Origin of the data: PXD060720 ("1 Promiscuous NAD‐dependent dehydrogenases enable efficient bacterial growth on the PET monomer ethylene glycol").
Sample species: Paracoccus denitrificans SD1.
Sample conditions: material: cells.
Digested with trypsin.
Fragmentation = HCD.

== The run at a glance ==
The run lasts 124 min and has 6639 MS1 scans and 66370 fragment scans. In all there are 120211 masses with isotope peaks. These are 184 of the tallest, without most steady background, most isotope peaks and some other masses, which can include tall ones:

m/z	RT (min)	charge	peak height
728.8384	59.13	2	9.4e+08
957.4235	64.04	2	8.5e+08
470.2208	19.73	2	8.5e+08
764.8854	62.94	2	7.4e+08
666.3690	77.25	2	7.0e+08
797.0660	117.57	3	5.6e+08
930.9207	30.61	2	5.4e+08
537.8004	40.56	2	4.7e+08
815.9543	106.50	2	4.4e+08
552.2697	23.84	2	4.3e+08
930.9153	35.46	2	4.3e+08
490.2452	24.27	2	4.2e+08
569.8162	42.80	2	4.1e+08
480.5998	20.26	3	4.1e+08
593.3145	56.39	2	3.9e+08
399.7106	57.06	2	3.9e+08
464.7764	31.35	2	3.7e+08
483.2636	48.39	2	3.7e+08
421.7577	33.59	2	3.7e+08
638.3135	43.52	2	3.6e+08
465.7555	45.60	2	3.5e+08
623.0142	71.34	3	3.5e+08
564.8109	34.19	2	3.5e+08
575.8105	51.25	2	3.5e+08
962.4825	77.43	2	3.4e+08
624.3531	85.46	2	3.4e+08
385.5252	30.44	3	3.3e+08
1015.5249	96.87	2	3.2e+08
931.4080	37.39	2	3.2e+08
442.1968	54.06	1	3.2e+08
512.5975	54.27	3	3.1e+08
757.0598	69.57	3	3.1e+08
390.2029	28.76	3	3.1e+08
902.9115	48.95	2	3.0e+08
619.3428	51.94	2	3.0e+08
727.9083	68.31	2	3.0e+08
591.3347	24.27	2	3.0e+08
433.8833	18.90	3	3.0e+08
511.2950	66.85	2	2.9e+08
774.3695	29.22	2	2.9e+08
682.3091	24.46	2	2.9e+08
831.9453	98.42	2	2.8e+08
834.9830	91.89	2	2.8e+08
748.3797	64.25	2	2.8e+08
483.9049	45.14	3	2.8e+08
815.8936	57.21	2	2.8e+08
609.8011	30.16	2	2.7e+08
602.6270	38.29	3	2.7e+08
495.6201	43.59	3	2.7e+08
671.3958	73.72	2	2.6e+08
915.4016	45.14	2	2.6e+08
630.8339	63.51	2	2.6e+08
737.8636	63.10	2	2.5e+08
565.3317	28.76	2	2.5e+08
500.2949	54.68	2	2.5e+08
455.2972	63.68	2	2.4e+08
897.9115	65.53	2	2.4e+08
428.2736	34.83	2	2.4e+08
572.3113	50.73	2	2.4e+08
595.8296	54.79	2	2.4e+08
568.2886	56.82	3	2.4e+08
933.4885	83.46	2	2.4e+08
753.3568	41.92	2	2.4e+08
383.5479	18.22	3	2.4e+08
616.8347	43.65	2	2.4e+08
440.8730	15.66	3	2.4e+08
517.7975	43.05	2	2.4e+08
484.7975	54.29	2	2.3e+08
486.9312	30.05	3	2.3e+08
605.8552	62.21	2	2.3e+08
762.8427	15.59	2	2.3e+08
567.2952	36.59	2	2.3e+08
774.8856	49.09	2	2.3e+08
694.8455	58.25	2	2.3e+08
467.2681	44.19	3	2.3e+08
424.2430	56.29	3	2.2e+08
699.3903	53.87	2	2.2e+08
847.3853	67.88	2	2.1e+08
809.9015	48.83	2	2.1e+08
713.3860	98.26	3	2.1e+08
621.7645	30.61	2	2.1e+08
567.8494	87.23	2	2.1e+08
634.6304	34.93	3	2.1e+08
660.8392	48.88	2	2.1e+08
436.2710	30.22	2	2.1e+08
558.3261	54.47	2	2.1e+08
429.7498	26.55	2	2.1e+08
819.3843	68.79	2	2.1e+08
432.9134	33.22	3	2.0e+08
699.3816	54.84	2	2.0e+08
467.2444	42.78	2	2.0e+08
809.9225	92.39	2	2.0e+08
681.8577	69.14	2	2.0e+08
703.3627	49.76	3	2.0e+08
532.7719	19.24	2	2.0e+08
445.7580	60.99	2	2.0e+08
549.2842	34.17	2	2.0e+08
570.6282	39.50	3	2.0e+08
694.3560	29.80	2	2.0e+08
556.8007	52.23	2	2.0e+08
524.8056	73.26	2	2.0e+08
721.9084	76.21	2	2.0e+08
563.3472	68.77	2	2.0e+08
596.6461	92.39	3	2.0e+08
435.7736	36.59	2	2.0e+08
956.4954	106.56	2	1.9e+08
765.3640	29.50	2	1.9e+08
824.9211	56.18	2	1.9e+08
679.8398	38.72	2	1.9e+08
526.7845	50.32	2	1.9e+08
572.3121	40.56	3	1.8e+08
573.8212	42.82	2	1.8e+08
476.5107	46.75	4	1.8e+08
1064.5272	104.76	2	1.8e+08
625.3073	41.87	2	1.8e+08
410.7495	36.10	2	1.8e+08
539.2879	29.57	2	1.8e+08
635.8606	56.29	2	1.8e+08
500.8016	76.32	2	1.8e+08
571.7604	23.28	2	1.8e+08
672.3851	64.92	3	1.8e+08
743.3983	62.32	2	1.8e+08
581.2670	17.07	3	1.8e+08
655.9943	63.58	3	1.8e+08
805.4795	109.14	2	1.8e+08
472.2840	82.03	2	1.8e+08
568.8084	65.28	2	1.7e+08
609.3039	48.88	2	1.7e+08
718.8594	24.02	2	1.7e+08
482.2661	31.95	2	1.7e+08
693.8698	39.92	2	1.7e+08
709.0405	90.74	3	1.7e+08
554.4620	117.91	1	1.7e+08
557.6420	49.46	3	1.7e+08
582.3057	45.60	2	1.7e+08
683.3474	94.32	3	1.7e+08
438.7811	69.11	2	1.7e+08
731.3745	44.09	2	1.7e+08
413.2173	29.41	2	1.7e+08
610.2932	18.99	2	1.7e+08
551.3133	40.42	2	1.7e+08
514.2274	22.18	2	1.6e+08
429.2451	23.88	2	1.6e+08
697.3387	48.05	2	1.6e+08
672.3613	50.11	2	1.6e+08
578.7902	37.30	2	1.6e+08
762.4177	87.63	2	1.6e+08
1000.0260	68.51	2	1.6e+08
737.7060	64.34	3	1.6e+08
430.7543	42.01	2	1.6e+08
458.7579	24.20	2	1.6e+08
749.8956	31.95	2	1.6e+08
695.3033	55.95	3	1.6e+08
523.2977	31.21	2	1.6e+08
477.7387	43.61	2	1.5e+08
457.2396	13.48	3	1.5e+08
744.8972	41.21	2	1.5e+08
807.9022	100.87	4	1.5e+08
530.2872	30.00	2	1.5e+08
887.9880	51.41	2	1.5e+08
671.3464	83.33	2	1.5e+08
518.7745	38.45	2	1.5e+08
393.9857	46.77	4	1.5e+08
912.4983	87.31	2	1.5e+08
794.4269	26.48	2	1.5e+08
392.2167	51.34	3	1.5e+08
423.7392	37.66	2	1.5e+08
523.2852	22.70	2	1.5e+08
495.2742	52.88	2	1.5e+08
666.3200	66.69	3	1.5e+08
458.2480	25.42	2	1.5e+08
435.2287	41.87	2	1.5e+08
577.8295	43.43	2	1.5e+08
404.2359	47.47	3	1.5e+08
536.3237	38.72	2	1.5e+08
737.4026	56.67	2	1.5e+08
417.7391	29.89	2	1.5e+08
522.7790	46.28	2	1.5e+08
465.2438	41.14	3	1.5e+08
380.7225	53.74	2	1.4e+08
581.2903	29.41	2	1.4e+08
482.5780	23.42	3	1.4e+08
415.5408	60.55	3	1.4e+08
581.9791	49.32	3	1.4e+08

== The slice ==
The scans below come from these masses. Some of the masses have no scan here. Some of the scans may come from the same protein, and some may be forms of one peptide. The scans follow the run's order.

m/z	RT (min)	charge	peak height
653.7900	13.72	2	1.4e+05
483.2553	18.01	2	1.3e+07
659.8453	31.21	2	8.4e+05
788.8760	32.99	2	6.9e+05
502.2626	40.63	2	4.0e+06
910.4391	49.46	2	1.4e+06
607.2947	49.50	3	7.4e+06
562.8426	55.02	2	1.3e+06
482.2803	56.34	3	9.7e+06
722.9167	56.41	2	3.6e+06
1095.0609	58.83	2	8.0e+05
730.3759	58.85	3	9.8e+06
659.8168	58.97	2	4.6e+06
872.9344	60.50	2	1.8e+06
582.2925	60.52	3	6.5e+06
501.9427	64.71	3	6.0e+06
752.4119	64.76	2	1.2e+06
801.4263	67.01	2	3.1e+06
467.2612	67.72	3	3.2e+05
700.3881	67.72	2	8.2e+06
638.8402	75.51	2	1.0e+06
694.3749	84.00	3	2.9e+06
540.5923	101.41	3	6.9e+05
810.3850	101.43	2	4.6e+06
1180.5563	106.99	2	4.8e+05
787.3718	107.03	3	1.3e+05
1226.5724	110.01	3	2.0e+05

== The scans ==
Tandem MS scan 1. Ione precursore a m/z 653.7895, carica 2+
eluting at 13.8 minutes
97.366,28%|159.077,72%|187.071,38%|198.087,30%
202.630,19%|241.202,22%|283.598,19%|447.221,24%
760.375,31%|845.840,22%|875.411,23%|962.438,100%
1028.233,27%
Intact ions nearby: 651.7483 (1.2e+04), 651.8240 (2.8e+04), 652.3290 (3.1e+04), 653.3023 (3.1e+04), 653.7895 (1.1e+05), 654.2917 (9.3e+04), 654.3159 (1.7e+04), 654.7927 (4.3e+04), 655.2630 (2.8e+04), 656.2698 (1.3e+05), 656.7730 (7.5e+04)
Proposed sequence: ASGESDLEAGDGAK
Confidence: 0.90
Source protein: Acriflavin resistance protein (Pden_3889, A1B8W1)
Assignments: 159.077 (b2), 187.071 (int. GE), 198.087 (b3-H2O), 447.221 (y5), 760.375 (y8), 875.411 (y9), 962.438 (y10)

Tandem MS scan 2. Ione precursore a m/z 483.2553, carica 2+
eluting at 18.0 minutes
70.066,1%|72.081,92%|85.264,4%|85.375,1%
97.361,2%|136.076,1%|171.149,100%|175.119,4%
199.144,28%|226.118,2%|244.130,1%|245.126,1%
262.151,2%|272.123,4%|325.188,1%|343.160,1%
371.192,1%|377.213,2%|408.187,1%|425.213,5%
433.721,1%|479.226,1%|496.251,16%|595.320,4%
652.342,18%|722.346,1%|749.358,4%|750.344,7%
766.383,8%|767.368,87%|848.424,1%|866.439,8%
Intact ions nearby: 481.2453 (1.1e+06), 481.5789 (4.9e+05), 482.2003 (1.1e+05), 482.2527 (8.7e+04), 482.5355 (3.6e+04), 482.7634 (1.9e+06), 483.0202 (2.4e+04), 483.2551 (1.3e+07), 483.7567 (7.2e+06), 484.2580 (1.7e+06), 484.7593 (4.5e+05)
Proposed sequence: no peptide assigned

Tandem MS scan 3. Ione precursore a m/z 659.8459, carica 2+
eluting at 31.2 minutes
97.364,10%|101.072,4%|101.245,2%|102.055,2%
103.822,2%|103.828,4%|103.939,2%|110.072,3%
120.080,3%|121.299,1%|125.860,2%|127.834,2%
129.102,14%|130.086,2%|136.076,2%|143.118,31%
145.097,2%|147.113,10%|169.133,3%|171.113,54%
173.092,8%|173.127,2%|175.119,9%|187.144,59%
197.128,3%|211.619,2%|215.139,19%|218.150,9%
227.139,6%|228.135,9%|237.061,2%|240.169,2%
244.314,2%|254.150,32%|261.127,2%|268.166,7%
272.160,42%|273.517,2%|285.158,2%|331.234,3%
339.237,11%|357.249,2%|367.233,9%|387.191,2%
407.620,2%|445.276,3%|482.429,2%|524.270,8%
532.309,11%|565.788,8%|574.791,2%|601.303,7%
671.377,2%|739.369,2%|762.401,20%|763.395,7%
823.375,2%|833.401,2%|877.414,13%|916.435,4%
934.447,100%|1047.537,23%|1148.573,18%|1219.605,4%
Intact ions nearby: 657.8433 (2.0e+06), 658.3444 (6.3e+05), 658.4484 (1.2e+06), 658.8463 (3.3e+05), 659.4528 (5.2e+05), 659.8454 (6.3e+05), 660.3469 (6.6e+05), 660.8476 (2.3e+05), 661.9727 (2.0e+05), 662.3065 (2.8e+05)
Proposed sequence: VATLGDTESNLAK
Confidence: 0.99
Source protein: Acriflavin resistance protein (Pden_3889, A1B8W1)
Assignments: 102.055 (E immonium), 129.102 (y1-H2O), 130.086 (y1-NH3), 143.118 (a2), 145.097 (int. AT-CO), 147.113 (y1), 171.113 (b2), 173.092 (int. AT), 187.144 (int. TL-CO), 197.128 (int. TL-H2O), 215.139 (int. TL), 218.150 (y2), 228.135 (int. NL), 254.150 (b3-H2O), 272.160 (b3), 331.234 (y3), 367.233 (b4-H2O), 445.276 (y4), 524.270 (y10++), 532.309 (y5), 565.788 (y11-H2O++), 574.791 (y11++), 601.303 (y12-H2O++), 762.401 (y7), 916.435 (y9-H2O), 934.447 (y9), 1047.537 (y10), 1148.573 (y11), 1219.605 (y12)

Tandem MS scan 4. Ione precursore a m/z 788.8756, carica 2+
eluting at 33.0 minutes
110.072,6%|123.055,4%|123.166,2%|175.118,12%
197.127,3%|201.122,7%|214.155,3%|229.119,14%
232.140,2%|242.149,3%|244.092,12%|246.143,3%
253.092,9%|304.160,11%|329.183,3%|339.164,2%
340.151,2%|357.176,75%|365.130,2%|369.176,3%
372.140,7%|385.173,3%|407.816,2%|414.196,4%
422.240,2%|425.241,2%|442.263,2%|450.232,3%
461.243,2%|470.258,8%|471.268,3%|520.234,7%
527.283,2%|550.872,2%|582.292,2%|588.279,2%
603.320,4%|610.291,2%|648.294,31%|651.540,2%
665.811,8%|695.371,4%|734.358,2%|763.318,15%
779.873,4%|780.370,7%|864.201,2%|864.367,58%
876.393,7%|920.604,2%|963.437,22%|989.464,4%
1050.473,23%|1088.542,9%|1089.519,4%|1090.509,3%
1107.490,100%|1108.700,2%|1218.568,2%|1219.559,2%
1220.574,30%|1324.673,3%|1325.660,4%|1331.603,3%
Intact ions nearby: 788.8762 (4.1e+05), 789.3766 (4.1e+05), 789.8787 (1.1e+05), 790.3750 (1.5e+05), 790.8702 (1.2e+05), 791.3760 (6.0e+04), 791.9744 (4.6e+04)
Proposed sequence: LDQLGSVTDGASEER
Confidence: 0.99
Source protein: Acriflavin resistance protein (Pden_3889, A1B8W1)
Assignments: 175.118 (y1), 201.122 (a2), 214.155 (int. QL-CO), 229.119 (b2), 242.149 (int. QL), 244.092 (int. DQ), 304.160 (y2), 329.183 (a3), 339.164 (b3-H2O), 340.151 (b3-NH3), 357.176 (b3), 414.196 (int. DQLG), 442.263 (a4), 470.258 (b4), 520.234 (y4), 527.283 (b5), 648.294 (y6), 665.811 (y13-H2O++), 695.371 (b7-H2O), 763.318 (y7), 779.873 (prec-H2O++), 780.370 (prec-NH3++), 864.367 (y8), 963.437 (y9), 1050.473 (y10), 1107.490 (y11), 1220.574 (y12), 1331.603 (y13-NH3)

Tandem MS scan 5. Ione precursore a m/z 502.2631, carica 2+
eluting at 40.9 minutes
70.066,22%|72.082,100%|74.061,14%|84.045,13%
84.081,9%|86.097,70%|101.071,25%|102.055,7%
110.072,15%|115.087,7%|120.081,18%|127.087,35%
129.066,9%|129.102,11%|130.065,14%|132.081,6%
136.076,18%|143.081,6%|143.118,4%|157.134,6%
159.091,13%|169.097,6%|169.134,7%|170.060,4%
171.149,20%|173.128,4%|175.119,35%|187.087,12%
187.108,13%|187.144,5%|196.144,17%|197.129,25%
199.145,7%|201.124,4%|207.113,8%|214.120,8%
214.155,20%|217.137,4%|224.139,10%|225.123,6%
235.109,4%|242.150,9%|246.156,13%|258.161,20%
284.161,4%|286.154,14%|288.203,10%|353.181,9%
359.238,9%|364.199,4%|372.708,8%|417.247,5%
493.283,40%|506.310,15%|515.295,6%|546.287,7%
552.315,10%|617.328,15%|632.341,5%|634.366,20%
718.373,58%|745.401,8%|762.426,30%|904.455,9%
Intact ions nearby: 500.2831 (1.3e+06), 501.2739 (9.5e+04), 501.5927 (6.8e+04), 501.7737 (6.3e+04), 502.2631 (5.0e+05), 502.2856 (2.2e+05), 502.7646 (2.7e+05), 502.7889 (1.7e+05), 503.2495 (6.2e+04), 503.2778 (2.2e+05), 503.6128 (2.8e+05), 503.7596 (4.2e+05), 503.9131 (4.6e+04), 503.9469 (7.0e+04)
Proposed sequence: VWTAEELR
Confidence: 0.99
Source protein: cysteine-S-conjugate beta-lyase (Pden_0648, A1AZR6)
Assignments: 72.082 (V immonium), 74.061 (T immonium), 84.045 (E-H2O immonium), 86.097 (L/I immonium), 102.055 (E immonium), 159.091 (W immonium), 175.119 (y1), 258.161 (a2), 286.154 (b2), 288.203 (y2), 417.247 (y3), 546.287 (y4), 617.328 (y5), 718.373 (y6), 904.455 (y7)
Looks chimeric with: QIQQFLAR [z=2] - 242.150 (b2), 246.156 (y2), 359.238 (y3), 506.310 (y4), 634.366 (y5), 762.426 (y6)

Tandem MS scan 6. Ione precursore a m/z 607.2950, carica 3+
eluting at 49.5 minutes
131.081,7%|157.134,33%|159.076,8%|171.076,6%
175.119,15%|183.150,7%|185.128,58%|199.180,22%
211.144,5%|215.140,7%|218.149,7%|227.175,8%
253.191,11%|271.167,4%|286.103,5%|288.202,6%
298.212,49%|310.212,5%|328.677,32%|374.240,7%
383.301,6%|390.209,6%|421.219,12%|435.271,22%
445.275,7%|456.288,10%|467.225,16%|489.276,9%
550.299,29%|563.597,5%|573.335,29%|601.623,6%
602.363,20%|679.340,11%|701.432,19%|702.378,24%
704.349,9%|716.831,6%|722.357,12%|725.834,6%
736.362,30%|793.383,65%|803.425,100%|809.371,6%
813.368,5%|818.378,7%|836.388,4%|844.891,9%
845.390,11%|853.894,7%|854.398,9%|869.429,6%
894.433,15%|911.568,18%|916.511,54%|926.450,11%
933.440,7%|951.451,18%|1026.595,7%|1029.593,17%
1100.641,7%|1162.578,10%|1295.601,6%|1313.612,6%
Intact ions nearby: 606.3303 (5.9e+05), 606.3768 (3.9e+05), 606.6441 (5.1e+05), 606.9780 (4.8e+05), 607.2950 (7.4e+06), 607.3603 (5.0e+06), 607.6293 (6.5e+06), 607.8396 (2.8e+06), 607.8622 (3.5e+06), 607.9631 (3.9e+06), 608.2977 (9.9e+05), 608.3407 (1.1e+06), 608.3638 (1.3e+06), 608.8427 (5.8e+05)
Proposed sequence: IAANHGGTFGTGGEDFLR
Confidence: 0.99
Source protein: cysteine-S-conjugate beta-lyase (Pden_0648, A1AZR6)
Assignments: 131.081 (int. GT-CO), 157.134 (a2), 159.076 (int. GT), 175.119 (y1), 185.128 (b2), 288.202 (y2), 435.271 (y3), 467.225 (y9-H2O++), 550.299 (y4), 601.623 (prec-NH3+++), 679.340 (y5), 704.349 (b8-H2O), 716.831 (y14-H2O++), 722.357 (b8), 725.834 (y14++), 736.362 (y6), 793.383 (y7), 809.371 (y16-H2O++), 818.378 (y16++), 844.891 (y17-H2O++), 845.390 (y17-NH3++), 853.894 (y17++), 854.398 (y17++ M+1), 869.429 (b9), 894.433 (y8), 926.450 (b10), 933.440 (y9-H2O), 951.451 (y9), 1295.601 (y13-H2O), 1313.612 (y13)
Looks chimeric with: LAIITEGAAGVAK [z=2] - 218.149 (y2), 298.212 (b3), 374.240 (y4), 445.275 (y5), 573.335 (y7), 702.378 (y8), 803.425 (y9), 916.511 (y10), 1029.593 (y11)

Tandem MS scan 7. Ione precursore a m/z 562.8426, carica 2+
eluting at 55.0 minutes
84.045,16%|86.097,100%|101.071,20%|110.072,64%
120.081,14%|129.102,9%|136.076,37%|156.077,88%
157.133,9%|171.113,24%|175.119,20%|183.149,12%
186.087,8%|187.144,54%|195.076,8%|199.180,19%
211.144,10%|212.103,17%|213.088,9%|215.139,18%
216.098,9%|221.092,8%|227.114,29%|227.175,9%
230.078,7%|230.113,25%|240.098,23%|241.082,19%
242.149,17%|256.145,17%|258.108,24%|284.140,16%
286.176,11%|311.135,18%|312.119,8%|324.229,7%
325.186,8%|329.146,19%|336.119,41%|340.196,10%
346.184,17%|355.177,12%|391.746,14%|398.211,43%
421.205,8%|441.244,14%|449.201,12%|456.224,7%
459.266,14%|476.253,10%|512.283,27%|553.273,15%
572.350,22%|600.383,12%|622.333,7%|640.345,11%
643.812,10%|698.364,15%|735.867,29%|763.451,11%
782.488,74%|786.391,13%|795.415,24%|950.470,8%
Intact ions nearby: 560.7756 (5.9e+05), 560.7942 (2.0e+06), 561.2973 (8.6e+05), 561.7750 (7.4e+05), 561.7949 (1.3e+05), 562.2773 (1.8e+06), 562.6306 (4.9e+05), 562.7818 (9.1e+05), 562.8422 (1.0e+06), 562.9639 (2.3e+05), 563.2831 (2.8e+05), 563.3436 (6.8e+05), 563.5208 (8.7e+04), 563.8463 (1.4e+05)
Proposed sequence: LGATPILIGGGR
Confidence: 0.99
Source protein: Acriflavin resistance protein (Pden_3889, A1B8W1)
Assignments: 86.097 (L/I immonium), 171.113 (b2), 175.119 (y1), 212.103 (int. GAT-H2O), 230.113 (int. GAT), 242.149 (b3), 324.229 (int. PIL), 325.186 (b4-H2O), 346.184 (y4), 391.746 (y8++), 459.266 (y5), 572.350 (y6), 782.488 (y8)

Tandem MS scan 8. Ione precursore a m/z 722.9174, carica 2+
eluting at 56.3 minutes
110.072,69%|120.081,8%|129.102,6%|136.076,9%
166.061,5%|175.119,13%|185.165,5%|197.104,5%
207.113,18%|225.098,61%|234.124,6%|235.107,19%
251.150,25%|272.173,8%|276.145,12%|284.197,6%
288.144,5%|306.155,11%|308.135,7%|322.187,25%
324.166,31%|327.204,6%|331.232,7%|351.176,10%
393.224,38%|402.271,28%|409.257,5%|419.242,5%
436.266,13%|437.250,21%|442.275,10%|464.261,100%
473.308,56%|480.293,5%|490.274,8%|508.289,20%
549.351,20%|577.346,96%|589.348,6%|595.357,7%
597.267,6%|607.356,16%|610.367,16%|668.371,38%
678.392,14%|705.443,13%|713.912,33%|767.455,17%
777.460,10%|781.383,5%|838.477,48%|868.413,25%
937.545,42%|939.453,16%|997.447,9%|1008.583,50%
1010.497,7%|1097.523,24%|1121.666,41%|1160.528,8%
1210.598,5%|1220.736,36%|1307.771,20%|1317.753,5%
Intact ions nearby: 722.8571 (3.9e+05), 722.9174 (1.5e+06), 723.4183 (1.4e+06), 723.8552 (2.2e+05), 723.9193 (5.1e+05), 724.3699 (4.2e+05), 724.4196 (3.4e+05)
Proposed sequence: HSVLAVAVPEAVPR
Confidence: 0.99
Source protein: cysteine-S-conjugate beta-lyase (Pden_0648, A1AZR6)
Assignments: 110.072 (H immonium), 175.119 (y1), 197.104 (a2), 225.098 (b2), 272.173 (y2), 284.197 (int. VLA), 306.155 (b3-H2O), 324.166 (b3), 409.257 (a4), 419.242 (b4-H2O), 437.250 (b4), 442.275 (y4), 480.293 (a5), 490.274 (b5-H2O), 508.289 (b5), 589.348 (b6-H2O), 607.356 (b6), 668.371 (y6), 678.392 (b7), 713.912 (prec-H2O++), 777.460 (b8), 838.477 (y8), 937.545 (y9), 1008.583 (y10), 1121.666 (y11), 1220.736 (y12), 1307.771 (y13)
Looks chimeric with: SFISAASFQETTR [z=2] - 235.107 (b2), 781.383 (y6), 868.413 (y7), 939.453 (b9), 1097.523 (y10), 1210.598 (y11)

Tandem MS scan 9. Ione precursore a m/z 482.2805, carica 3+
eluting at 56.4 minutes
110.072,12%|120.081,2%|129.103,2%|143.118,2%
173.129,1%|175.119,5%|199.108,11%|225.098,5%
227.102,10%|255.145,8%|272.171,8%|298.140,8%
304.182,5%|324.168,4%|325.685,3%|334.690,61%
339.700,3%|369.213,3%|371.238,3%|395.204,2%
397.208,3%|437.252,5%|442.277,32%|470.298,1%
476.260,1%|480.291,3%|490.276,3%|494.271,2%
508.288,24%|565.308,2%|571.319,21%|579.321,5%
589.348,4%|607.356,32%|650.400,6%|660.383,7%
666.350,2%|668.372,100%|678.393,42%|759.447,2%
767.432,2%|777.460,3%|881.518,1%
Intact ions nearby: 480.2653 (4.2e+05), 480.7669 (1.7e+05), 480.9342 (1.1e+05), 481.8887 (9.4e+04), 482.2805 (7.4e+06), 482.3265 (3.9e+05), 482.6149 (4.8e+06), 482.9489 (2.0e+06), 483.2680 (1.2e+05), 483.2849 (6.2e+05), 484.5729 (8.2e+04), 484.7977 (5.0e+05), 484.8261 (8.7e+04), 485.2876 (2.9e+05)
Same neutral mass as scan 8, in a different charge state and at about the same time. Shared peaks include that scan's b5, b6, b7, b8, y1, y2, y4 and y6.
Proposed sequence: HSVLAVAVPEAVPR
Confidence: 0.99
Source protein: cysteine-S-conjugate beta-lyase (Pden_0648, A1AZR6)
Assignments: 110.072 (H immonium), 175.119 (y1), 199.108 (int. PE-CO), 225.098 (b2), 227.102 (int. PE), 255.145 (y2-NH3), 272.171 (y2), 298.140 (int. PEA), 304.182 (b6++), 324.168 (b3), 325.685 (y6-H2O++), 334.690 (y6++), 339.700 (b7++), 371.238 (y3), 397.208 (int. AVPE), 437.252 (b4), 442.277 (y4), 480.291 (a5), 490.276 (b5-H2O), 508.288 (b5), 571.319 (y5), 589.348 (b6-H2O), 607.356 (b6), 650.400 (a7), 660.383 (b7-H2O), 668.372 (y6), 678.393 (b7), 759.447 (b8-H2O), 777.460 (b8)

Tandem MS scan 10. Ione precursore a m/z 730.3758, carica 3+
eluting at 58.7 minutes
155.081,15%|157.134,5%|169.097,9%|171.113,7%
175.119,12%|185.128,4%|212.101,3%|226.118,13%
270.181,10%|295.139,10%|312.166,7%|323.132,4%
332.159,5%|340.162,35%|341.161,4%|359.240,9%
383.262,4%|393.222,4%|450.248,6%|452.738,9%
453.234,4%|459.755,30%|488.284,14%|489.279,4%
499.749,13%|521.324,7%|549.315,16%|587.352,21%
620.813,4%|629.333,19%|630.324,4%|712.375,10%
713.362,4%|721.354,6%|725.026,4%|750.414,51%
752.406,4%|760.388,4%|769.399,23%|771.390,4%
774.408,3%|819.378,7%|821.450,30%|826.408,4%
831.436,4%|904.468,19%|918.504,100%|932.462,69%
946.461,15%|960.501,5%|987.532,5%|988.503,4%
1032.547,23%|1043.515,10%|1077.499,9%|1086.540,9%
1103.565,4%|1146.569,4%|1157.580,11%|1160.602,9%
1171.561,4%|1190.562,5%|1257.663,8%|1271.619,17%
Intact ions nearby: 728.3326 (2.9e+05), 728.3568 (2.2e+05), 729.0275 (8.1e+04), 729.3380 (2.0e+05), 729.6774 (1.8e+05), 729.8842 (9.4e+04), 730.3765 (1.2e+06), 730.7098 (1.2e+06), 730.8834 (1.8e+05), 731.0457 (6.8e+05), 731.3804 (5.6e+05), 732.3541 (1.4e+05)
Proposed sequence: IAAHGVYGYPGANPAYVEAIR
Confidence: 0.99
Source protein: cysteine-S-conjugate beta-lyase (Pden_0648, A1AZR6)
Assignments: 155.081 (int. PG), 157.134 (a2), 169.097 (int. PA), 175.119 (y1), 185.128 (b2), 212.101 (int. NP), 226.118 (int. PGA), 332.159 (int. PAY), 340.162 (int. PGAN), 359.240 (y3), 393.222 (b4), 450.248 (b5), 459.755 (y8++), 488.284 (y4), 549.315 (b6), 587.352 (y5), 620.813 (y12-NH3++), 629.333 (y12++), 712.375 (b7), 750.414 (y6), 769.399 (b8), 821.450 (y7), 904.468 (a9), 918.504 (y8), 932.462 (b9), 1032.547 (y9), 1086.540 (b11), 1157.580 (b12), 1160.602 (y11), 1257.663 (y12), 1271.619 (b13)

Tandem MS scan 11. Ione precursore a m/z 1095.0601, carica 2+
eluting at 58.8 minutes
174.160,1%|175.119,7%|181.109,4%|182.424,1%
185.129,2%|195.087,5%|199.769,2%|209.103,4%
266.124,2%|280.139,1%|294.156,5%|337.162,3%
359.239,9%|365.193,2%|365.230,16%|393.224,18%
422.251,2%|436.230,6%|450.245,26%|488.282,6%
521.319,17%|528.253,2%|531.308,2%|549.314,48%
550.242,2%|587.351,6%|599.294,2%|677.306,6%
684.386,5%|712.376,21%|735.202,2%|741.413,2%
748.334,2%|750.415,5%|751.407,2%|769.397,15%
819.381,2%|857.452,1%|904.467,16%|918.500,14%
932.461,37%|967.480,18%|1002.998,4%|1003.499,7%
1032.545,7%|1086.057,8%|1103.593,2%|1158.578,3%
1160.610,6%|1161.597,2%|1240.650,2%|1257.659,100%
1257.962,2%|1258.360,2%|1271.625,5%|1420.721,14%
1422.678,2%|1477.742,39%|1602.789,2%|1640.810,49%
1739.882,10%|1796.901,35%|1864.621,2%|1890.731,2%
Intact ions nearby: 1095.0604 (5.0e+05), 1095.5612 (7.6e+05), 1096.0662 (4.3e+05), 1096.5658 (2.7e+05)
The same neutral mass as scan 10, at another charge and at about the same time. The peaks in common include scan 10's y3, y4, y5, y6, y8, y9, y11 and y12.
Proposed sequence: IAAHGVYGYPGANPAYVEAIR
Confidence: 0.99
Source protein: cysteine-S-conjugate beta-lyase (Pden_0648, A1AZR6)
Assignments: 175.119 (y1), 181.109 (int. AH-CO), 185.129 (b2), 195.087 (int. HG), 209.103 (int. AH), 266.124 (int. AHG), 280.139 (int. AAH), 294.156 (int. HGV), 337.162 (int. AAHG), 359.239 (y3), 365.193 (int. AHGV), 365.230 (a4), 393.224 (b4), 422.251 (a5), 450.245 (b5), 488.282 (y4), 521.319 (a6), 531.308 (b6-H2O), 549.314 (b6), 587.351 (y5), 684.386 (a7), 712.376 (b7), 750.415 (y6), 769.397 (b8), 904.467 (a9), 918.500 (y8), 932.461 (b9), 967.480 (y18++), 1002.998 (y19++), 1003.499 (y19++ M+1), 1032.545 (y9), 1086.057 (prec-H2O++), 1103.593 (y10), 1160.610 (y11), 1257.659 (y12), 1271.625 (b13), 1420.721 (y13), 1422.678 (b15-NH3), 1477.742 (y14), 1640.810 (y15), 1739.882 (y16), 1796.901 (y17)

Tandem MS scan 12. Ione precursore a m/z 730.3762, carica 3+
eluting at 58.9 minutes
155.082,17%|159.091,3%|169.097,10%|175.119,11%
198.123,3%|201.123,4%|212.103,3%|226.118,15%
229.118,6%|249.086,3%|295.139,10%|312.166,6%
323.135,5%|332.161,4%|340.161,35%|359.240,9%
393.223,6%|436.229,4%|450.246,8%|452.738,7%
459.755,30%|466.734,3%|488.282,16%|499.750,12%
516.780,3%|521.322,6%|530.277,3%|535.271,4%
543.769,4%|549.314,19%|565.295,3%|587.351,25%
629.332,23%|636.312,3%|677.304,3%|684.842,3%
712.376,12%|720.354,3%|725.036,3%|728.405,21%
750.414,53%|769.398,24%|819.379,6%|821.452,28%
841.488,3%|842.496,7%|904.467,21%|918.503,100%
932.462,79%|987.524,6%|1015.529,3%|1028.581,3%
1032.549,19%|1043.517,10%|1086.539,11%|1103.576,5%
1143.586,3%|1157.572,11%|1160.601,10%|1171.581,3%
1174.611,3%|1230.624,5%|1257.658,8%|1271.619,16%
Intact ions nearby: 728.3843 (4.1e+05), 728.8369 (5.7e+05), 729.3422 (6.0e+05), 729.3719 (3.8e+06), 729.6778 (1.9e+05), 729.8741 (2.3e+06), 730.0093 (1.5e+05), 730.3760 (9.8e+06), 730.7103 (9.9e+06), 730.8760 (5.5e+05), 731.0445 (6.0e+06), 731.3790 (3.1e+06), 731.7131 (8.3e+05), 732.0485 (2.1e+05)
Same neutral mass as scan 11, in a different charge state and at about the same time. Recurring here: scan 11's y4, y5, y6, y8, y9, y10, y11 and y12.
Proposed sequence: IAAHGVYGYPGANPAYVEAIR
Confidence: 0.99
Source protein: cysteine-S-conjugate beta-lyase (Pden_0648, A1AZR6)
Assignments: 155.082 (int. PG), 169.097 (int. PA), 175.119 (y1), 201.123 (int. VE-CO), 212.103 (int. NP), 226.118 (int. PGA), 229.118 (int. VE), 332.161 (int. PAY), 340.161 (int. PGAN), 359.240 (y3), 393.223 (b4), 450.246 (b5), 459.755 (y8++), 466.734 (b9++), 488.282 (y4), 516.780 (y9++), 521.322 (a6), 543.769 (b11++), 549.314 (b6), 587.351 (y5), 629.332 (y12++), 636.312 (b13++), 684.842 (b14++), 712.376 (b7), 720.354 (b15++), 750.414 (y6), 769.398 (b8), 821.452 (y7), 904.467 (a9), 918.503 (y8), 932.462 (b9), 1015.529 (y9-NH3), 1032.549 (y9), 1086.539 (b11), 1103.576 (y10), 1143.586 (y11-NH3), 1157.572 (b12), 1160.601 (y11), 1257.658 (y12), 1271.619 (b13)

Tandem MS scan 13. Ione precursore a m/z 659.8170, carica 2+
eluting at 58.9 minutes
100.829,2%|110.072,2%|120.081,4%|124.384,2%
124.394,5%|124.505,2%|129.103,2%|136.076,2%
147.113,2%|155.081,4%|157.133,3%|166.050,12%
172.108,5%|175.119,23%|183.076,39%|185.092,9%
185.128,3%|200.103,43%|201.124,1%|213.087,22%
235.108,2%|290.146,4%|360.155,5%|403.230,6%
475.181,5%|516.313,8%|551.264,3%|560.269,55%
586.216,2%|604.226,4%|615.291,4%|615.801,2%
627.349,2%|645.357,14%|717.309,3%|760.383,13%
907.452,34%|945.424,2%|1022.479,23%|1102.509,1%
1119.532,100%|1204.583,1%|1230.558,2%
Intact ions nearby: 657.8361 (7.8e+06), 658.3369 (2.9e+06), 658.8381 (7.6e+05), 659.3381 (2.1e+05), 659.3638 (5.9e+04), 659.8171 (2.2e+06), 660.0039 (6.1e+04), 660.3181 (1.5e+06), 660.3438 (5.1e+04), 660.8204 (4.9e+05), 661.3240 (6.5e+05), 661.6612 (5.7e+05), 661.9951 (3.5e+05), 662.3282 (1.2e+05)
Proposed sequence: AQPDFDEIIDR
Confidence: 0.99
Source protein: cysteine-S-conjugate beta-lyase (Pden_0648, A1AZR6)
Assignments: 120.081 (F immonium), 172.108 (a2), 175.119 (y1), 183.076 (b2-NH3), 185.092 (int. PD-CO), 200.103 (b2), 213.087 (int. PD), 290.146 (y2), 360.155 (int. PDF), 403.230 (y3), 475.181 (int. PDFD), 516.313 (y4), 551.264 (y9-H2O++), 560.269 (y9++), 604.226 (int. PDFDE), 615.291 (y10-H2O++), 627.349 (y5-H2O), 645.357 (y5), 717.309 (int. PDFDEI), 760.383 (y6), 907.452 (y7), 1022.479 (y8), 1102.509 (y9-NH3), 1119.532 (y9), 1230.558 (y10-NH3)

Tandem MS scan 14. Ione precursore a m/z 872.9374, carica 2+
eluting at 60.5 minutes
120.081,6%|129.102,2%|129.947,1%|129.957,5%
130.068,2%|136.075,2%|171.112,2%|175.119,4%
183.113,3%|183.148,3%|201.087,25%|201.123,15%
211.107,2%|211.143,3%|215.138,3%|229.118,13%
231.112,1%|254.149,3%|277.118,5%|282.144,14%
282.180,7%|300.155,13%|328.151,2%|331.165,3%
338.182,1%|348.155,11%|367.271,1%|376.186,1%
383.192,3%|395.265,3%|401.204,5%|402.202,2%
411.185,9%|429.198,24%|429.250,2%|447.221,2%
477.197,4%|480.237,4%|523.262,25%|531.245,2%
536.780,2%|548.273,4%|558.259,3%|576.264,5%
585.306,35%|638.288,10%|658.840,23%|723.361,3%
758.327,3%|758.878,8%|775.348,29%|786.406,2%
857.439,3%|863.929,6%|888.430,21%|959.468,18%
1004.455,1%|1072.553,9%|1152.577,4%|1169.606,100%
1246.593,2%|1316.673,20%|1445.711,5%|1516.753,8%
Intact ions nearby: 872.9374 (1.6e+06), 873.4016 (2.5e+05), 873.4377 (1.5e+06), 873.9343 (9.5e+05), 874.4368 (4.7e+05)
Proposed sequence: EVAEFPLAIHDGQYR
Confidence: 0.99
Source protein: cysteine-S-conjugate beta-lyase (Pden_0648, A1AZR6)
Assignments: 120.081 (F immonium), 136.075 (Y immonium), 171.112 (int. VA), 175.119 (y1), 183.148 (int. PL-CO), 201.087 (int. AE), 201.123 (a2), 211.107 (b2-H2O), 211.143 (int. PL), 229.118 (b2), 277.118 (int. EF), 282.144 (b3-H2O), 282.180 (int. PLA), 300.155 (b3), 338.182 (y2), 348.155 (int. AEF), 395.265 (int. PLAI), 401.204 (a4), 411.185 (b4-H2O), 429.198 (b4), 429.250 (int. FPLA), 447.221 (int. VAEF), 480.237 (y8++), 523.262 (y4), 536.780 (y9++), 548.273 (a5), 558.259 (b5-H2O), 576.264 (b5), 585.306 (y10++), 638.288 (y5), 658.840 (y11++), 723.361 (y12++), 758.327 (y6-NH3), 758.878 (y13++), 775.348 (y6), 786.406 (b7), 857.439 (b8), 863.929 (prec-H2O++), 888.430 (y7), 959.468 (y8), 1072.553 (y9), 1152.577 (y10-NH3), 1169.606 (y10), 1316.673 (y11), 1445.711 (y12), 1516.753 (y13)

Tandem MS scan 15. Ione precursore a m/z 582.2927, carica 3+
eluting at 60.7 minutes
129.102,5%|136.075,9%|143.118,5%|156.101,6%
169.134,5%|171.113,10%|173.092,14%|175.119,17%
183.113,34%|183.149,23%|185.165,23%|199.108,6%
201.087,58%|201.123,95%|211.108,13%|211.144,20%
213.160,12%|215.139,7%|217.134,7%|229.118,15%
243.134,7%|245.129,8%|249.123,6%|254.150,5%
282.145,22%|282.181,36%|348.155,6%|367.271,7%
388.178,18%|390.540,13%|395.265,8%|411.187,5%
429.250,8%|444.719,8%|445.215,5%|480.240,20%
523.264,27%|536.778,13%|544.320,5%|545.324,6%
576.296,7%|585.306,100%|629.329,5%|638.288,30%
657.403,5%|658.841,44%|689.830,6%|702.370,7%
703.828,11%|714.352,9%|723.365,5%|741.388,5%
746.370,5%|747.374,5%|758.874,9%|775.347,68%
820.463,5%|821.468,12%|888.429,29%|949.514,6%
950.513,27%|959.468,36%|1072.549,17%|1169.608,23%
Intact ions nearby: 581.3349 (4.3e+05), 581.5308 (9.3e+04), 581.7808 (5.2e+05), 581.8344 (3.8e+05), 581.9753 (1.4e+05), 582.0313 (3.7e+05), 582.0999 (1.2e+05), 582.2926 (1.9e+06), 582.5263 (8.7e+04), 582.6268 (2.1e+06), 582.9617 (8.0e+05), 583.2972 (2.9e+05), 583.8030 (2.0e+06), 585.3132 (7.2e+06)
The same neutral mass as scan 14, in a different charge state and at about the same time. Shared peaks include that scan's y8++, y9, y9++, y10, y10++, y11++, y12++ and y13++.
Proposed sequence: EVAEFPLAIHDGQYR
Confidence: 0.99
Source protein: cysteine-S-conjugate beta-lyase (Pden_0648, A1AZR6)
Assignments: 136.075 (Y immonium), 143.118 (int. VA-CO), 171.113 (int. VA), 173.092 (int. AE-CO), 175.119 (y1), 183.149 (int. PL-CO), 201.087 (int. AE), 201.123 (a2), 211.108 (b2-H2O), 211.144 (int. PL), 217.134 (int. FP-CO), 229.118 (b2), 245.129 (int. FP), 282.145 (b3-H2O), 282.181 (int. PLA), 348.155 (int. AEF), 388.178 (y6++), 395.265 (int. PLAI), 411.187 (b4-H2O), 429.250 (int. FPLA), 444.719 (y7++), 480.240 (y8++), 523.264 (y4), 536.778 (y9++), 585.306 (y10++), 638.288 (y5), 658.841 (y11++), 714.352 (y12-H2O++), 723.365 (y12++), 758.874 (y13++), 775.347 (y6), 888.429 (y7), 959.468 (y8), 1072.549 (y9), 1169.608 (y10)
Looks chimeric with: VIEYLNAALR [z=2] - 213.160 (b2), 544.320 (y5), 657.403 (y6), 820.463 (y7), 949.514 (y8)

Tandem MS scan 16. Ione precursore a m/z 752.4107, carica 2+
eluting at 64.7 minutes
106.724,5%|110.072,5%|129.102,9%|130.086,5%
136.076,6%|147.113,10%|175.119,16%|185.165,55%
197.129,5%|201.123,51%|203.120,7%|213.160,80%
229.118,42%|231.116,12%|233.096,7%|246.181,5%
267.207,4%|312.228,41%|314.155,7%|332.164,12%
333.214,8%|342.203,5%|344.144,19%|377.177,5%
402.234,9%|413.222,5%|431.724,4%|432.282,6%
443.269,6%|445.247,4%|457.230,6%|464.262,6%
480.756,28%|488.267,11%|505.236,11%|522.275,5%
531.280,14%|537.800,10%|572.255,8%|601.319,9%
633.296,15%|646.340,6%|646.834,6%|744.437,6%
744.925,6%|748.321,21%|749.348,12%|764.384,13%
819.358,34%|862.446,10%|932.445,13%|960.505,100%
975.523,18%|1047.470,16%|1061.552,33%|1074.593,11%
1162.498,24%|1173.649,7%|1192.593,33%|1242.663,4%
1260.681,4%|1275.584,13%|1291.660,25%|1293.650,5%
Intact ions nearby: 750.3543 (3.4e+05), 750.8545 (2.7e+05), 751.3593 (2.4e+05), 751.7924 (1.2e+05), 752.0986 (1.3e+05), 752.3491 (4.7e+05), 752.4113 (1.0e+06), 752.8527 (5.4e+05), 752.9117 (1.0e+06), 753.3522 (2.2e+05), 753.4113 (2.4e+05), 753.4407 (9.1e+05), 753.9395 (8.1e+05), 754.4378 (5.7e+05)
Proposed sequence: VIVMTPVYHAFAR
Confidence: 0.99
Source protein: cysteine-S-conjugate beta-lyase (Pden_0648, A1AZR6)
Assignments: 110.072 (H immonium), 136.076 (Y immonium), 175.119 (y1), 185.165 (a2), 197.129 (int. PV), 203.120 (int. VM-CO), 213.160 (b2), 231.116 (int. VM), 233.096 (int. MT), 312.228 (b3), 314.155 (int. VMT-H2O), 332.164 (int. VMT), 443.269 (b4), 445.247 (int. IVMT), 464.262 (y4), 480.756 (y8++), 522.275 (y9-H2O++), 531.280 (y9++), 601.319 (y5), 646.340 (y11++), 764.384 (y6), 960.505 (y8), 1061.552 (y9), 1192.593 (y10), 1291.660 (y11)

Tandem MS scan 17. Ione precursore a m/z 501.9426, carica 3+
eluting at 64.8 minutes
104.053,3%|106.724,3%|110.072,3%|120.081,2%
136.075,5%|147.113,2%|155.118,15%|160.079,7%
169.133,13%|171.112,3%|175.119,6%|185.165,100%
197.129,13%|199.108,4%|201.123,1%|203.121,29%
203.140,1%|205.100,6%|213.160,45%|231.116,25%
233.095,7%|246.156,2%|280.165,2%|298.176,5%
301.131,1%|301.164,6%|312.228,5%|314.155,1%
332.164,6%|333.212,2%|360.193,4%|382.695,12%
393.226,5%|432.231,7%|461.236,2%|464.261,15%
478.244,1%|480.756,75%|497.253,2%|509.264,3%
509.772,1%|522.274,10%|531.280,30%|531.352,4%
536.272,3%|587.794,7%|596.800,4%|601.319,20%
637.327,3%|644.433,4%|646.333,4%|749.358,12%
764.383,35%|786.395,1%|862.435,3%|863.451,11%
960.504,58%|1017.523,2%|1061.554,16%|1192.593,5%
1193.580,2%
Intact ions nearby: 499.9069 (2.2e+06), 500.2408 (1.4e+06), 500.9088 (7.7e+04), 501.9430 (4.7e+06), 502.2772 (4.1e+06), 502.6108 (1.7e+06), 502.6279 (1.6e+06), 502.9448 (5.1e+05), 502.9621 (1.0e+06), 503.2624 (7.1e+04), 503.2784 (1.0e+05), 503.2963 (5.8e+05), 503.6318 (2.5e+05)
The same neutral mass as scan 16, at another charge and at about the same time. The peaks in common include scan 16's y5, y6, y8, y8++, y9, y9++, y10 and y11++.
Proposed sequence: VIVMTPVYHAFAR
Confidence: 0.99
Source protein: cysteine-S-conjugate beta-lyase (Pden_0648, A1AZR6)
Assignments: 104.053 (M immonium), 110.072 (H immonium), 120.081 (F immonium), 136.075 (Y immonium), 169.133 (int. PV-CO), 171.112 (int. TP-CO), 175.119 (y1), 185.165 (a2), 197.129 (int. PV), 199.108 (int. TP), 203.121 (int. VM-CO), 205.100 (int. MT-CO), 213.160 (b2), 231.116 (int. VM), 233.095 (int. MT), 246.156 (y2), 280.165 (int. TPV-H2O), 298.176 (int. TPV), 301.131 (int. YH), 301.164 (y5++), 312.228 (b3), 314.155 (int. VMT-H2O), 332.164 (int. VMT), 360.193 (int. PVY), 382.695 (y6++), 393.226 (y3), 432.231 (y7++), 461.236 (int. TPVY), 464.261 (y4), 480.756 (y8++), 497.253 (int. PVYH), 522.274 (y9-H2O++), 531.280 (y9++), 587.794 (y10-H2O++), 596.800 (y10++), 601.319 (y5), 637.327 (y11-H2O++), 646.333 (y11++), 764.383 (y6), 863.451 (y7), 960.504 (y8), 1061.554 (y9), 1192.593 (y10)
Looks chimeric with: RYASVGDIIVVSVK [z=3] - 147.113 (y1), 333.212 (y3), 478.244 (b4), 531.352 (y5), 644.433 (y6), 749.358 (b7), 862.435 (b8)

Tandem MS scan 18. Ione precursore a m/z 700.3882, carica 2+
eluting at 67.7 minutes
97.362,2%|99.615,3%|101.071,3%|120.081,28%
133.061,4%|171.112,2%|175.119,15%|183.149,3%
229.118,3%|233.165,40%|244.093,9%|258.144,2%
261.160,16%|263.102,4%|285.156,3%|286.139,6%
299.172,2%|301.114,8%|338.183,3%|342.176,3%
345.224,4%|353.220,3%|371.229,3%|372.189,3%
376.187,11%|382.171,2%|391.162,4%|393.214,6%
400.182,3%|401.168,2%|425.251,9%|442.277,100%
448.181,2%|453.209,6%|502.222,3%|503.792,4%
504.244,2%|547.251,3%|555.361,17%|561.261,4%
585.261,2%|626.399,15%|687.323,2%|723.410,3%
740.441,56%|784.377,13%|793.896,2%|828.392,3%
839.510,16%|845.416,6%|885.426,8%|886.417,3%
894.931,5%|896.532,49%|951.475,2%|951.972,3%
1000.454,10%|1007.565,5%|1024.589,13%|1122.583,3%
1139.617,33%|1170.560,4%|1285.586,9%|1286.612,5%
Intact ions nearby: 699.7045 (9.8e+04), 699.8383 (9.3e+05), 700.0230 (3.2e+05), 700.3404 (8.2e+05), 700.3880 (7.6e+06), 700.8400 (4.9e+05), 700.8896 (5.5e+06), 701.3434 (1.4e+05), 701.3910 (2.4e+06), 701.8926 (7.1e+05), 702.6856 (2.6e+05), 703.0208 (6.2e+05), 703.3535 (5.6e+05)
Proposed sequence: LFDQGVNAIPGIR
Confidence: 0.99
Source protein: cysteine-S-conjugate beta-lyase (Pden_0648, A1AZR6)
Assignments: 101.071 (Q immonium), 120.081 (F immonium), 171.112 (int. GI), 175.119 (y1), 233.165 (a2), 244.093 (int. DQ), 261.160 (b2), 263.102 (int. FD), 285.156 (int. QGV), 299.172 (int. NAI), 301.114 (int. DQG), 342.176 (int. GVNA), 345.224 (y3), 376.187 (b3), 391.162 (int. FDQ), 400.182 (int. DQGV), 425.251 (y4-NH3), 442.277 (y4), 448.181 (int. FDQG), 504.244 (b4), 555.361 (y5), 561.261 (b5), 626.399 (y6), 723.410 (y7-NH3), 740.441 (y7), 828.392 (b8-NH3), 839.510 (y8), 845.416 (b8), 896.532 (y9), 1007.565 (y10-NH3), 1024.589 (y10), 1122.583 (y11-NH3), 1139.617 (y11)

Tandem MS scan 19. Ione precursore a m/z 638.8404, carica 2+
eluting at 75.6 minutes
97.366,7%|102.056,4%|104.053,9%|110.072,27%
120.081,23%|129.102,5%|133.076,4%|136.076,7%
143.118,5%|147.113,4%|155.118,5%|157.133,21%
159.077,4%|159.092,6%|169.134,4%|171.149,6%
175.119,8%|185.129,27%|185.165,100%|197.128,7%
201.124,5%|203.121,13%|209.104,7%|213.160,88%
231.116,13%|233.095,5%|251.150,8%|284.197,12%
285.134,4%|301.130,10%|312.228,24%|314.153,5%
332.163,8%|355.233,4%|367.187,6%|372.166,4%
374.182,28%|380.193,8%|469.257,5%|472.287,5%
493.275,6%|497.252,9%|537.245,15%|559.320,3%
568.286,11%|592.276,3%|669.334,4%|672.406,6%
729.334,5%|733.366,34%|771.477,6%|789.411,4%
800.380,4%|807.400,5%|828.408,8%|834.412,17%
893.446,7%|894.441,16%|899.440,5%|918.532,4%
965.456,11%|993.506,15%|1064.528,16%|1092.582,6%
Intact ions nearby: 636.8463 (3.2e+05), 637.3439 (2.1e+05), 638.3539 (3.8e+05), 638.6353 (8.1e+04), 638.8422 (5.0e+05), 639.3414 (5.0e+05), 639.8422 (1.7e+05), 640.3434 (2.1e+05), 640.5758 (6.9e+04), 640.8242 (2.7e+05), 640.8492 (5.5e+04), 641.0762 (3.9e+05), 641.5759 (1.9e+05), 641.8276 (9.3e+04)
Relative to scan 17, the neutral mass is about 227.14 Da lighter. Recurring here: scan 17's b2 and b3. Shifted by that mass, divided by the ion's charge: that scan's y5 to 374.182 (y3 here), y6 to 537.245 (y4 here), y8 to 733.366 (y6 here), y8++ to 367.187 (y6++ here), y9 to 834.412 (y7 here).
Proposed sequence: VIVMTPVYHAF
Confidence: 0.99
Source protein: cysteine-S-conjugate beta-lyase (Pden_0648, A1AZR6)
Assignments: 104.053 (M immonium), 110.072 (H immonium), 120.081 (F immonium), 136.076 (Y immonium), 169.134 (int. PV-CO), 185.165 (a2), 197.128 (int. PV), 203.121 (int. VM-CO), 209.104 (int. HA), 213.160 (b2), 231.116 (int. VM), 233.095 (int. MT), 301.130 (int. YH), 312.228 (b3), 314.153 (int. VMT-H2O), 332.163 (int. VMT), 367.187 (y6++), 372.166 (int. YHA), 374.182 (y3), 497.252 (int. PVYH), 537.245 (y4), 568.286 (int. PVYHA), 733.366 (y6), 834.412 (y7), 965.456 (y8), 1064.528 (y9)

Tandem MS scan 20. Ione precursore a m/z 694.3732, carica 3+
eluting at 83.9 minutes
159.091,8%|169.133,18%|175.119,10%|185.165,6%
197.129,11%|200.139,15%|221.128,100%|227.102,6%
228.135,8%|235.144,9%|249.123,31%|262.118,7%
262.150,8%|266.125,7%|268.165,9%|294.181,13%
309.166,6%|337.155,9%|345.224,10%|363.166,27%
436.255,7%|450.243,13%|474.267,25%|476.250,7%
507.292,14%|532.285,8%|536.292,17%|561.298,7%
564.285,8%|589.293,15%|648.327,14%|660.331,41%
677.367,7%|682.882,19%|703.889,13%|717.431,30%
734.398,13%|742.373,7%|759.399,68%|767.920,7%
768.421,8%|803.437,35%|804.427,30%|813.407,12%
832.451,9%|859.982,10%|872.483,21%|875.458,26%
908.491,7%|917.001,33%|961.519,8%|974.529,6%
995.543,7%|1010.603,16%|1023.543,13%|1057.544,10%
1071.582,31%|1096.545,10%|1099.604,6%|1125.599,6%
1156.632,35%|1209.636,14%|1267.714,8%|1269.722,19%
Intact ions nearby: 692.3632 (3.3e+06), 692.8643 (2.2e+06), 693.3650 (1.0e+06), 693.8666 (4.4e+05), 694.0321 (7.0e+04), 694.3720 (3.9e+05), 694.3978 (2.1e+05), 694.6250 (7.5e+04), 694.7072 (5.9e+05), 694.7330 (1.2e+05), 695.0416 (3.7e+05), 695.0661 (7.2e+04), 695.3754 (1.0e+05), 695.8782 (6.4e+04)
Proposed sequence: TFNIAGAHIGNLIVADEGLR
Confidence: 0.99
Source protein: cysteine-S-conjugate beta-lyase (Pden_0648, A1AZR6)
Assignments: 175.119 (y1), 200.139 (int. NI-CO), 221.128 (a2), 228.135 (int. NI), 249.123 (b2), 262.118 (int. FN), 266.125 (int. GAH), 345.224 (y3), 363.166 (b3), 474.267 (y4), 476.250 (b4), 589.293 (y5), 660.331 (y6), 703.889 (y13++), 742.373 (y7-NH3), 759.399 (y7), 767.920 (y15++), 768.421 (y15++ M+1), 803.437 (y16++), 804.427 (b16++), 859.982 (y17++), 872.483 (y8), 908.491 (y18-NH3++), 917.001 (y18++), 1096.545 (b11), 1099.604 (y10), 1156.632 (y11), 1209.636 (b12), 1269.722 (y12)

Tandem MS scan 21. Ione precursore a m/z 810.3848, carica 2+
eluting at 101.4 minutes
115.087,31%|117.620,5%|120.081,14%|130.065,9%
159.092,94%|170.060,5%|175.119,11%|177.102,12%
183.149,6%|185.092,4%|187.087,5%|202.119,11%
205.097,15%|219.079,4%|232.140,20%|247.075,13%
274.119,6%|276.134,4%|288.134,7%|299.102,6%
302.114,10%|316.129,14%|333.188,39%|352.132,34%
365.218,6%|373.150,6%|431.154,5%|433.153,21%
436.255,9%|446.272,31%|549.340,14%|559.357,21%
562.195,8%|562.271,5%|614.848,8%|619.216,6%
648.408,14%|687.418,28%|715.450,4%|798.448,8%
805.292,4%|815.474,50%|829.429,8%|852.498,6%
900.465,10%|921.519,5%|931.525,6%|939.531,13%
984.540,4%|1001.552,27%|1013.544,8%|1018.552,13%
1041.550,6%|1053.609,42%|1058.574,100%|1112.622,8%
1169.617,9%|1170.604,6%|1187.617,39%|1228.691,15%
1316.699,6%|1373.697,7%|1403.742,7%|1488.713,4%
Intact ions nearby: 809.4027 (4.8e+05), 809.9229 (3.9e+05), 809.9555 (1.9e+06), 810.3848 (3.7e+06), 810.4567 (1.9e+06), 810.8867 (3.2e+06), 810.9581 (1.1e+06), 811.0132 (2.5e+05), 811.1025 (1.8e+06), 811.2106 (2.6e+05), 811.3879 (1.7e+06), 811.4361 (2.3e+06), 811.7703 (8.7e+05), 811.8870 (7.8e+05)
Proposed sequence: MDWEGWQQLLTGR
Confidence: 0.99
Source protein: cysteine-S-conjugate beta-lyase (Pden_0648, A1AZR6)
Assignments: 159.092 (W immonium), 175.119 (y1), 219.079 (a2), 232.140 (y2), 247.075 (b2), 274.119 (int. DW-CO), 288.134 (int. WE-CO), 302.114 (int. DW), 316.129 (int. WE), 333.188 (y3), 373.150 (int. WEG), 431.154 (int. DWE), 433.153 (b3), 446.272 (y4), 559.357 (y5), 562.195 (b4), 619.216 (b5), 687.418 (y6), 798.448 (y7-NH3), 805.292 (b6), 815.474 (y7), 1001.552 (y8), 1041.550 (y9-NH3), 1058.574 (y9), 1187.617 (y10), 1373.697 (y11), 1488.713 (y12)

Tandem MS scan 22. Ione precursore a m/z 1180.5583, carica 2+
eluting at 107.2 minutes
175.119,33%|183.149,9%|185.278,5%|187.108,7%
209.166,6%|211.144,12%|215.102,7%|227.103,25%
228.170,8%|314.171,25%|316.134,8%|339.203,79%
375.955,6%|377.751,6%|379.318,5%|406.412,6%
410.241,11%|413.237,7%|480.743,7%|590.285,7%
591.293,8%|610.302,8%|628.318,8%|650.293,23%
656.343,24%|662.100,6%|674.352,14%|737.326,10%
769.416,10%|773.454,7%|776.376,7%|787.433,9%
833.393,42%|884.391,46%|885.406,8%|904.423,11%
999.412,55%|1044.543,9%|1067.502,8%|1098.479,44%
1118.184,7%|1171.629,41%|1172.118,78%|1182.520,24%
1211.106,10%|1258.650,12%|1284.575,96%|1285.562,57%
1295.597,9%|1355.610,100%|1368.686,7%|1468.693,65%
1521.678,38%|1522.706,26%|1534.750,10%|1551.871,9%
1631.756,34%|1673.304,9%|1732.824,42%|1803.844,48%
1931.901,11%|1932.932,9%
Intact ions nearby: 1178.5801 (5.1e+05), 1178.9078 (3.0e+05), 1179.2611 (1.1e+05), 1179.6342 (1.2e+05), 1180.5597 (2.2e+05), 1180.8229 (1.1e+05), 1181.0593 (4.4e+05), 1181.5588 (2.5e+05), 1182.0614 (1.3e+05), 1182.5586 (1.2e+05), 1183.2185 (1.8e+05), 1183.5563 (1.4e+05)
Proposed sequence: SMPLQATYLAWVDFSGTGMER
Confidence: 0.99
Source protein: cysteine-S-conjugate beta-lyase (Pden_0648, A1AZR6)
Assignments: 175.119 (y1), 183.149 (int. PL-CO), 187.108 (int. VD-CO), 211.144 (int. PL), 215.102 (int. VD), 316.134 (b3), 339.203 (int. PLQ), 410.241 (int. PLQA), 610.302 (b6-H2O), 628.318 (b6), 650.293 (y6), 674.352 (int. PLQATY), 737.326 (y7), 884.391 (y8), 999.412 (y9), 1098.479 (y10), 1284.575 (y11), 1355.610 (y12), 1468.693 (y13), 1631.756 (y14), 1732.824 (y15), 1803.844 (y16), 1931.901 (y17)

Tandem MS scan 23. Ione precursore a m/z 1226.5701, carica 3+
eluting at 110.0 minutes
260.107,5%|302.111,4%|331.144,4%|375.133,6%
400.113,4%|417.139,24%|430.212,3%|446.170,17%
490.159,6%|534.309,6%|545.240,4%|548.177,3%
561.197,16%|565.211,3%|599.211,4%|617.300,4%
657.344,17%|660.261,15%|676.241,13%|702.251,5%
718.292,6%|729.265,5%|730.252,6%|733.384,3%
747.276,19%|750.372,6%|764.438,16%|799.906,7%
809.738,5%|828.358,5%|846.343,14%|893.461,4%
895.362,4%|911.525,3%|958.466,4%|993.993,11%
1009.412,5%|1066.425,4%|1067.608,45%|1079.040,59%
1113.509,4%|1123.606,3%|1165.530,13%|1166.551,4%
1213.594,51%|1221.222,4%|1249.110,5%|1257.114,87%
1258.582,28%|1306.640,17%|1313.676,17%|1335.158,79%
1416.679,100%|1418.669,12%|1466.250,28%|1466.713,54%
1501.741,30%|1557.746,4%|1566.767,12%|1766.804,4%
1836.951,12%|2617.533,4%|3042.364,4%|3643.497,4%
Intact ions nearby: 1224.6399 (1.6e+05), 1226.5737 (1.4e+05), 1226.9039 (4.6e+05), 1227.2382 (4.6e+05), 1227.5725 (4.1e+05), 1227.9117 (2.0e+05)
Proposed sequence: WDDMQAVYGVSPGDGIAMWVADMDFRPPAPVQR
Confidence: 0.99
Source protein: cysteine-S-conjugate beta-lyase (Pden_0648, A1AZR6)
Assignments: 260.107 (int. MQ), 302.111 (b2), 331.144 (int. MQA), 375.133 (int. DMQ), 417.139 (b3), 430.212 (int. MQAV), 446.170 (int. DMQA), 490.159 (int. DDMQ), 534.309 (y9++), 548.177 (b4), 657.344 (y11++), 676.241 (b5), 729.265 (b6-H2O), 730.252 (b6-NH3), 747.276 (b6), 750.372 (y13++), 764.438 (y7), 799.906 (y14++), 846.343 (b7), 958.466 (y16++), 993.993 (y17++), 1009.412 (b8), 1066.425 (b9), 1067.608 (y9), 1079.040 (y19++), 1213.594 (y22++), 1257.114 (y23++), 1306.640 (y24++), 1313.676 (y11), 1335.158 (y25++), 1416.679 (y26++), 1501.741 (y28++)

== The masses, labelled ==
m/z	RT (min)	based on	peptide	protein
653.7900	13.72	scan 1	ASGESDLEAGDGAK	Acriflavin resistance protein (A1B8W1)
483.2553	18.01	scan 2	not assigned	-
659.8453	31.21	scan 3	VATLGDTESNLAK	Acriflavin resistance protein (A1B8W1)
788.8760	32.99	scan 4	LDQLGSVTDGASEER	Acriflavin resistance protein (A1B8W1)
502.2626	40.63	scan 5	VWTAEELR	cysteine-S-conjugate beta-lyase (A1AZR6)
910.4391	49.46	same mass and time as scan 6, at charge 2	IAANHGGTFGTGGEDFLR	cysteine-S-conjugate beta-lyase (A1AZR6)
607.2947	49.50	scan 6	IAANHGGTFGTGGEDFLR	cysteine-S-conjugate beta-lyase (A1AZR6)
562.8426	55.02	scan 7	LGATPILIGGGR	Acriflavin resistance protein (A1B8W1)
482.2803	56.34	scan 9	HSVLAVAVPEAVPR	cysteine-S-conjugate beta-lyase (A1AZR6)
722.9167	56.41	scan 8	HSVLAVAVPEAVPR	cysteine-S-conjugate beta-lyase (A1AZR6)
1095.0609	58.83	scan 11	IAAHGVYGYPGANPAYVEAIR	cysteine-S-conjugate beta-lyase (A1AZR6)
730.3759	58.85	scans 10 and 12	IAAHGVYGYPGANPAYVEAIR	cysteine-S-conjugate beta-lyase (A1AZR6)
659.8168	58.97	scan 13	AQPDFDEIIDR	cysteine-S-conjugate beta-lyase (A1AZR6)
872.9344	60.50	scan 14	EVAEFPLAIHDGQYR	cysteine-S-conjugate beta-lyase (A1AZR6)
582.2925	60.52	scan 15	EVAEFPLAIHDGQYR	cysteine-S-conjugate beta-lyase (A1AZR6)
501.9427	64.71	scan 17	VIVMTPVYHAFAR	cysteine-S-conjugate beta-lyase (A1AZR6)
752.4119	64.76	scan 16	VIVMTPVYHAFAR	cysteine-S-conjugate beta-lyase (A1AZR6)
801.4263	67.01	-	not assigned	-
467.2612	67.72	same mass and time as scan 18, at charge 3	LFDQGVNAIPGIR	cysteine-S-conjugate beta-lyase (A1AZR6)
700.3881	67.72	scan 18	LFDQGVNAIPGIR	cysteine-S-conjugate beta-lyase (A1AZR6)
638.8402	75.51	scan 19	VIVMTPVYHAF	cysteine-S-conjugate beta-lyase (A1AZR6)
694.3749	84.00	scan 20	TFNIAGAHIGNLIVADEGLR	cysteine-S-conjugate beta-lyase (A1AZR6)
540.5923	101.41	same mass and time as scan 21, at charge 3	MDWEGWQQLLTGR	cysteine-S-conjugate beta-lyase (A1AZR6)
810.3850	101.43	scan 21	MDWEGWQQLLTGR	cysteine-S-conjugate beta-lyase (A1AZR6)
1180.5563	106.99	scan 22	SMPLQATYLAWVDFSGTGMER	cysteine-S-conjugate beta-lyase (A1AZR6)
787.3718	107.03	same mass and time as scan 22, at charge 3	SMPLQATYLAWVDFSGTGMER	cysteine-S-conjugate beta-lyase (A1AZR6)
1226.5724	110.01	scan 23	WDDMQAVYGVSPGDGIAMWVADMDFRPPAPVQR	cysteine-S-conjugate beta-lyase (A1AZR6)

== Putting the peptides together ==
- Scans 1, 3, 4 and 7: 4 peptides of Acriflavin resistance protein (Pden_3889, A1B8W1). These scans cover residues 240-251, 255-269, 287-300 and 712-724 of its 1018 residues.
- Scans 5, 6, 8, 9, 10, 11, 12, 13, 14, 15, 16, 17, 18, 19, 20, 21, 22 and 23: 13 peptides of cysteine-S-conjugate beta-lyase (Pden_0648, A1AZR6). These scans cover residues 2-12, 20-52, 57-77, 117-129, 137-164, 180-187, 217-230, 240-259, 306-339 and 352-369 of its 394 residues.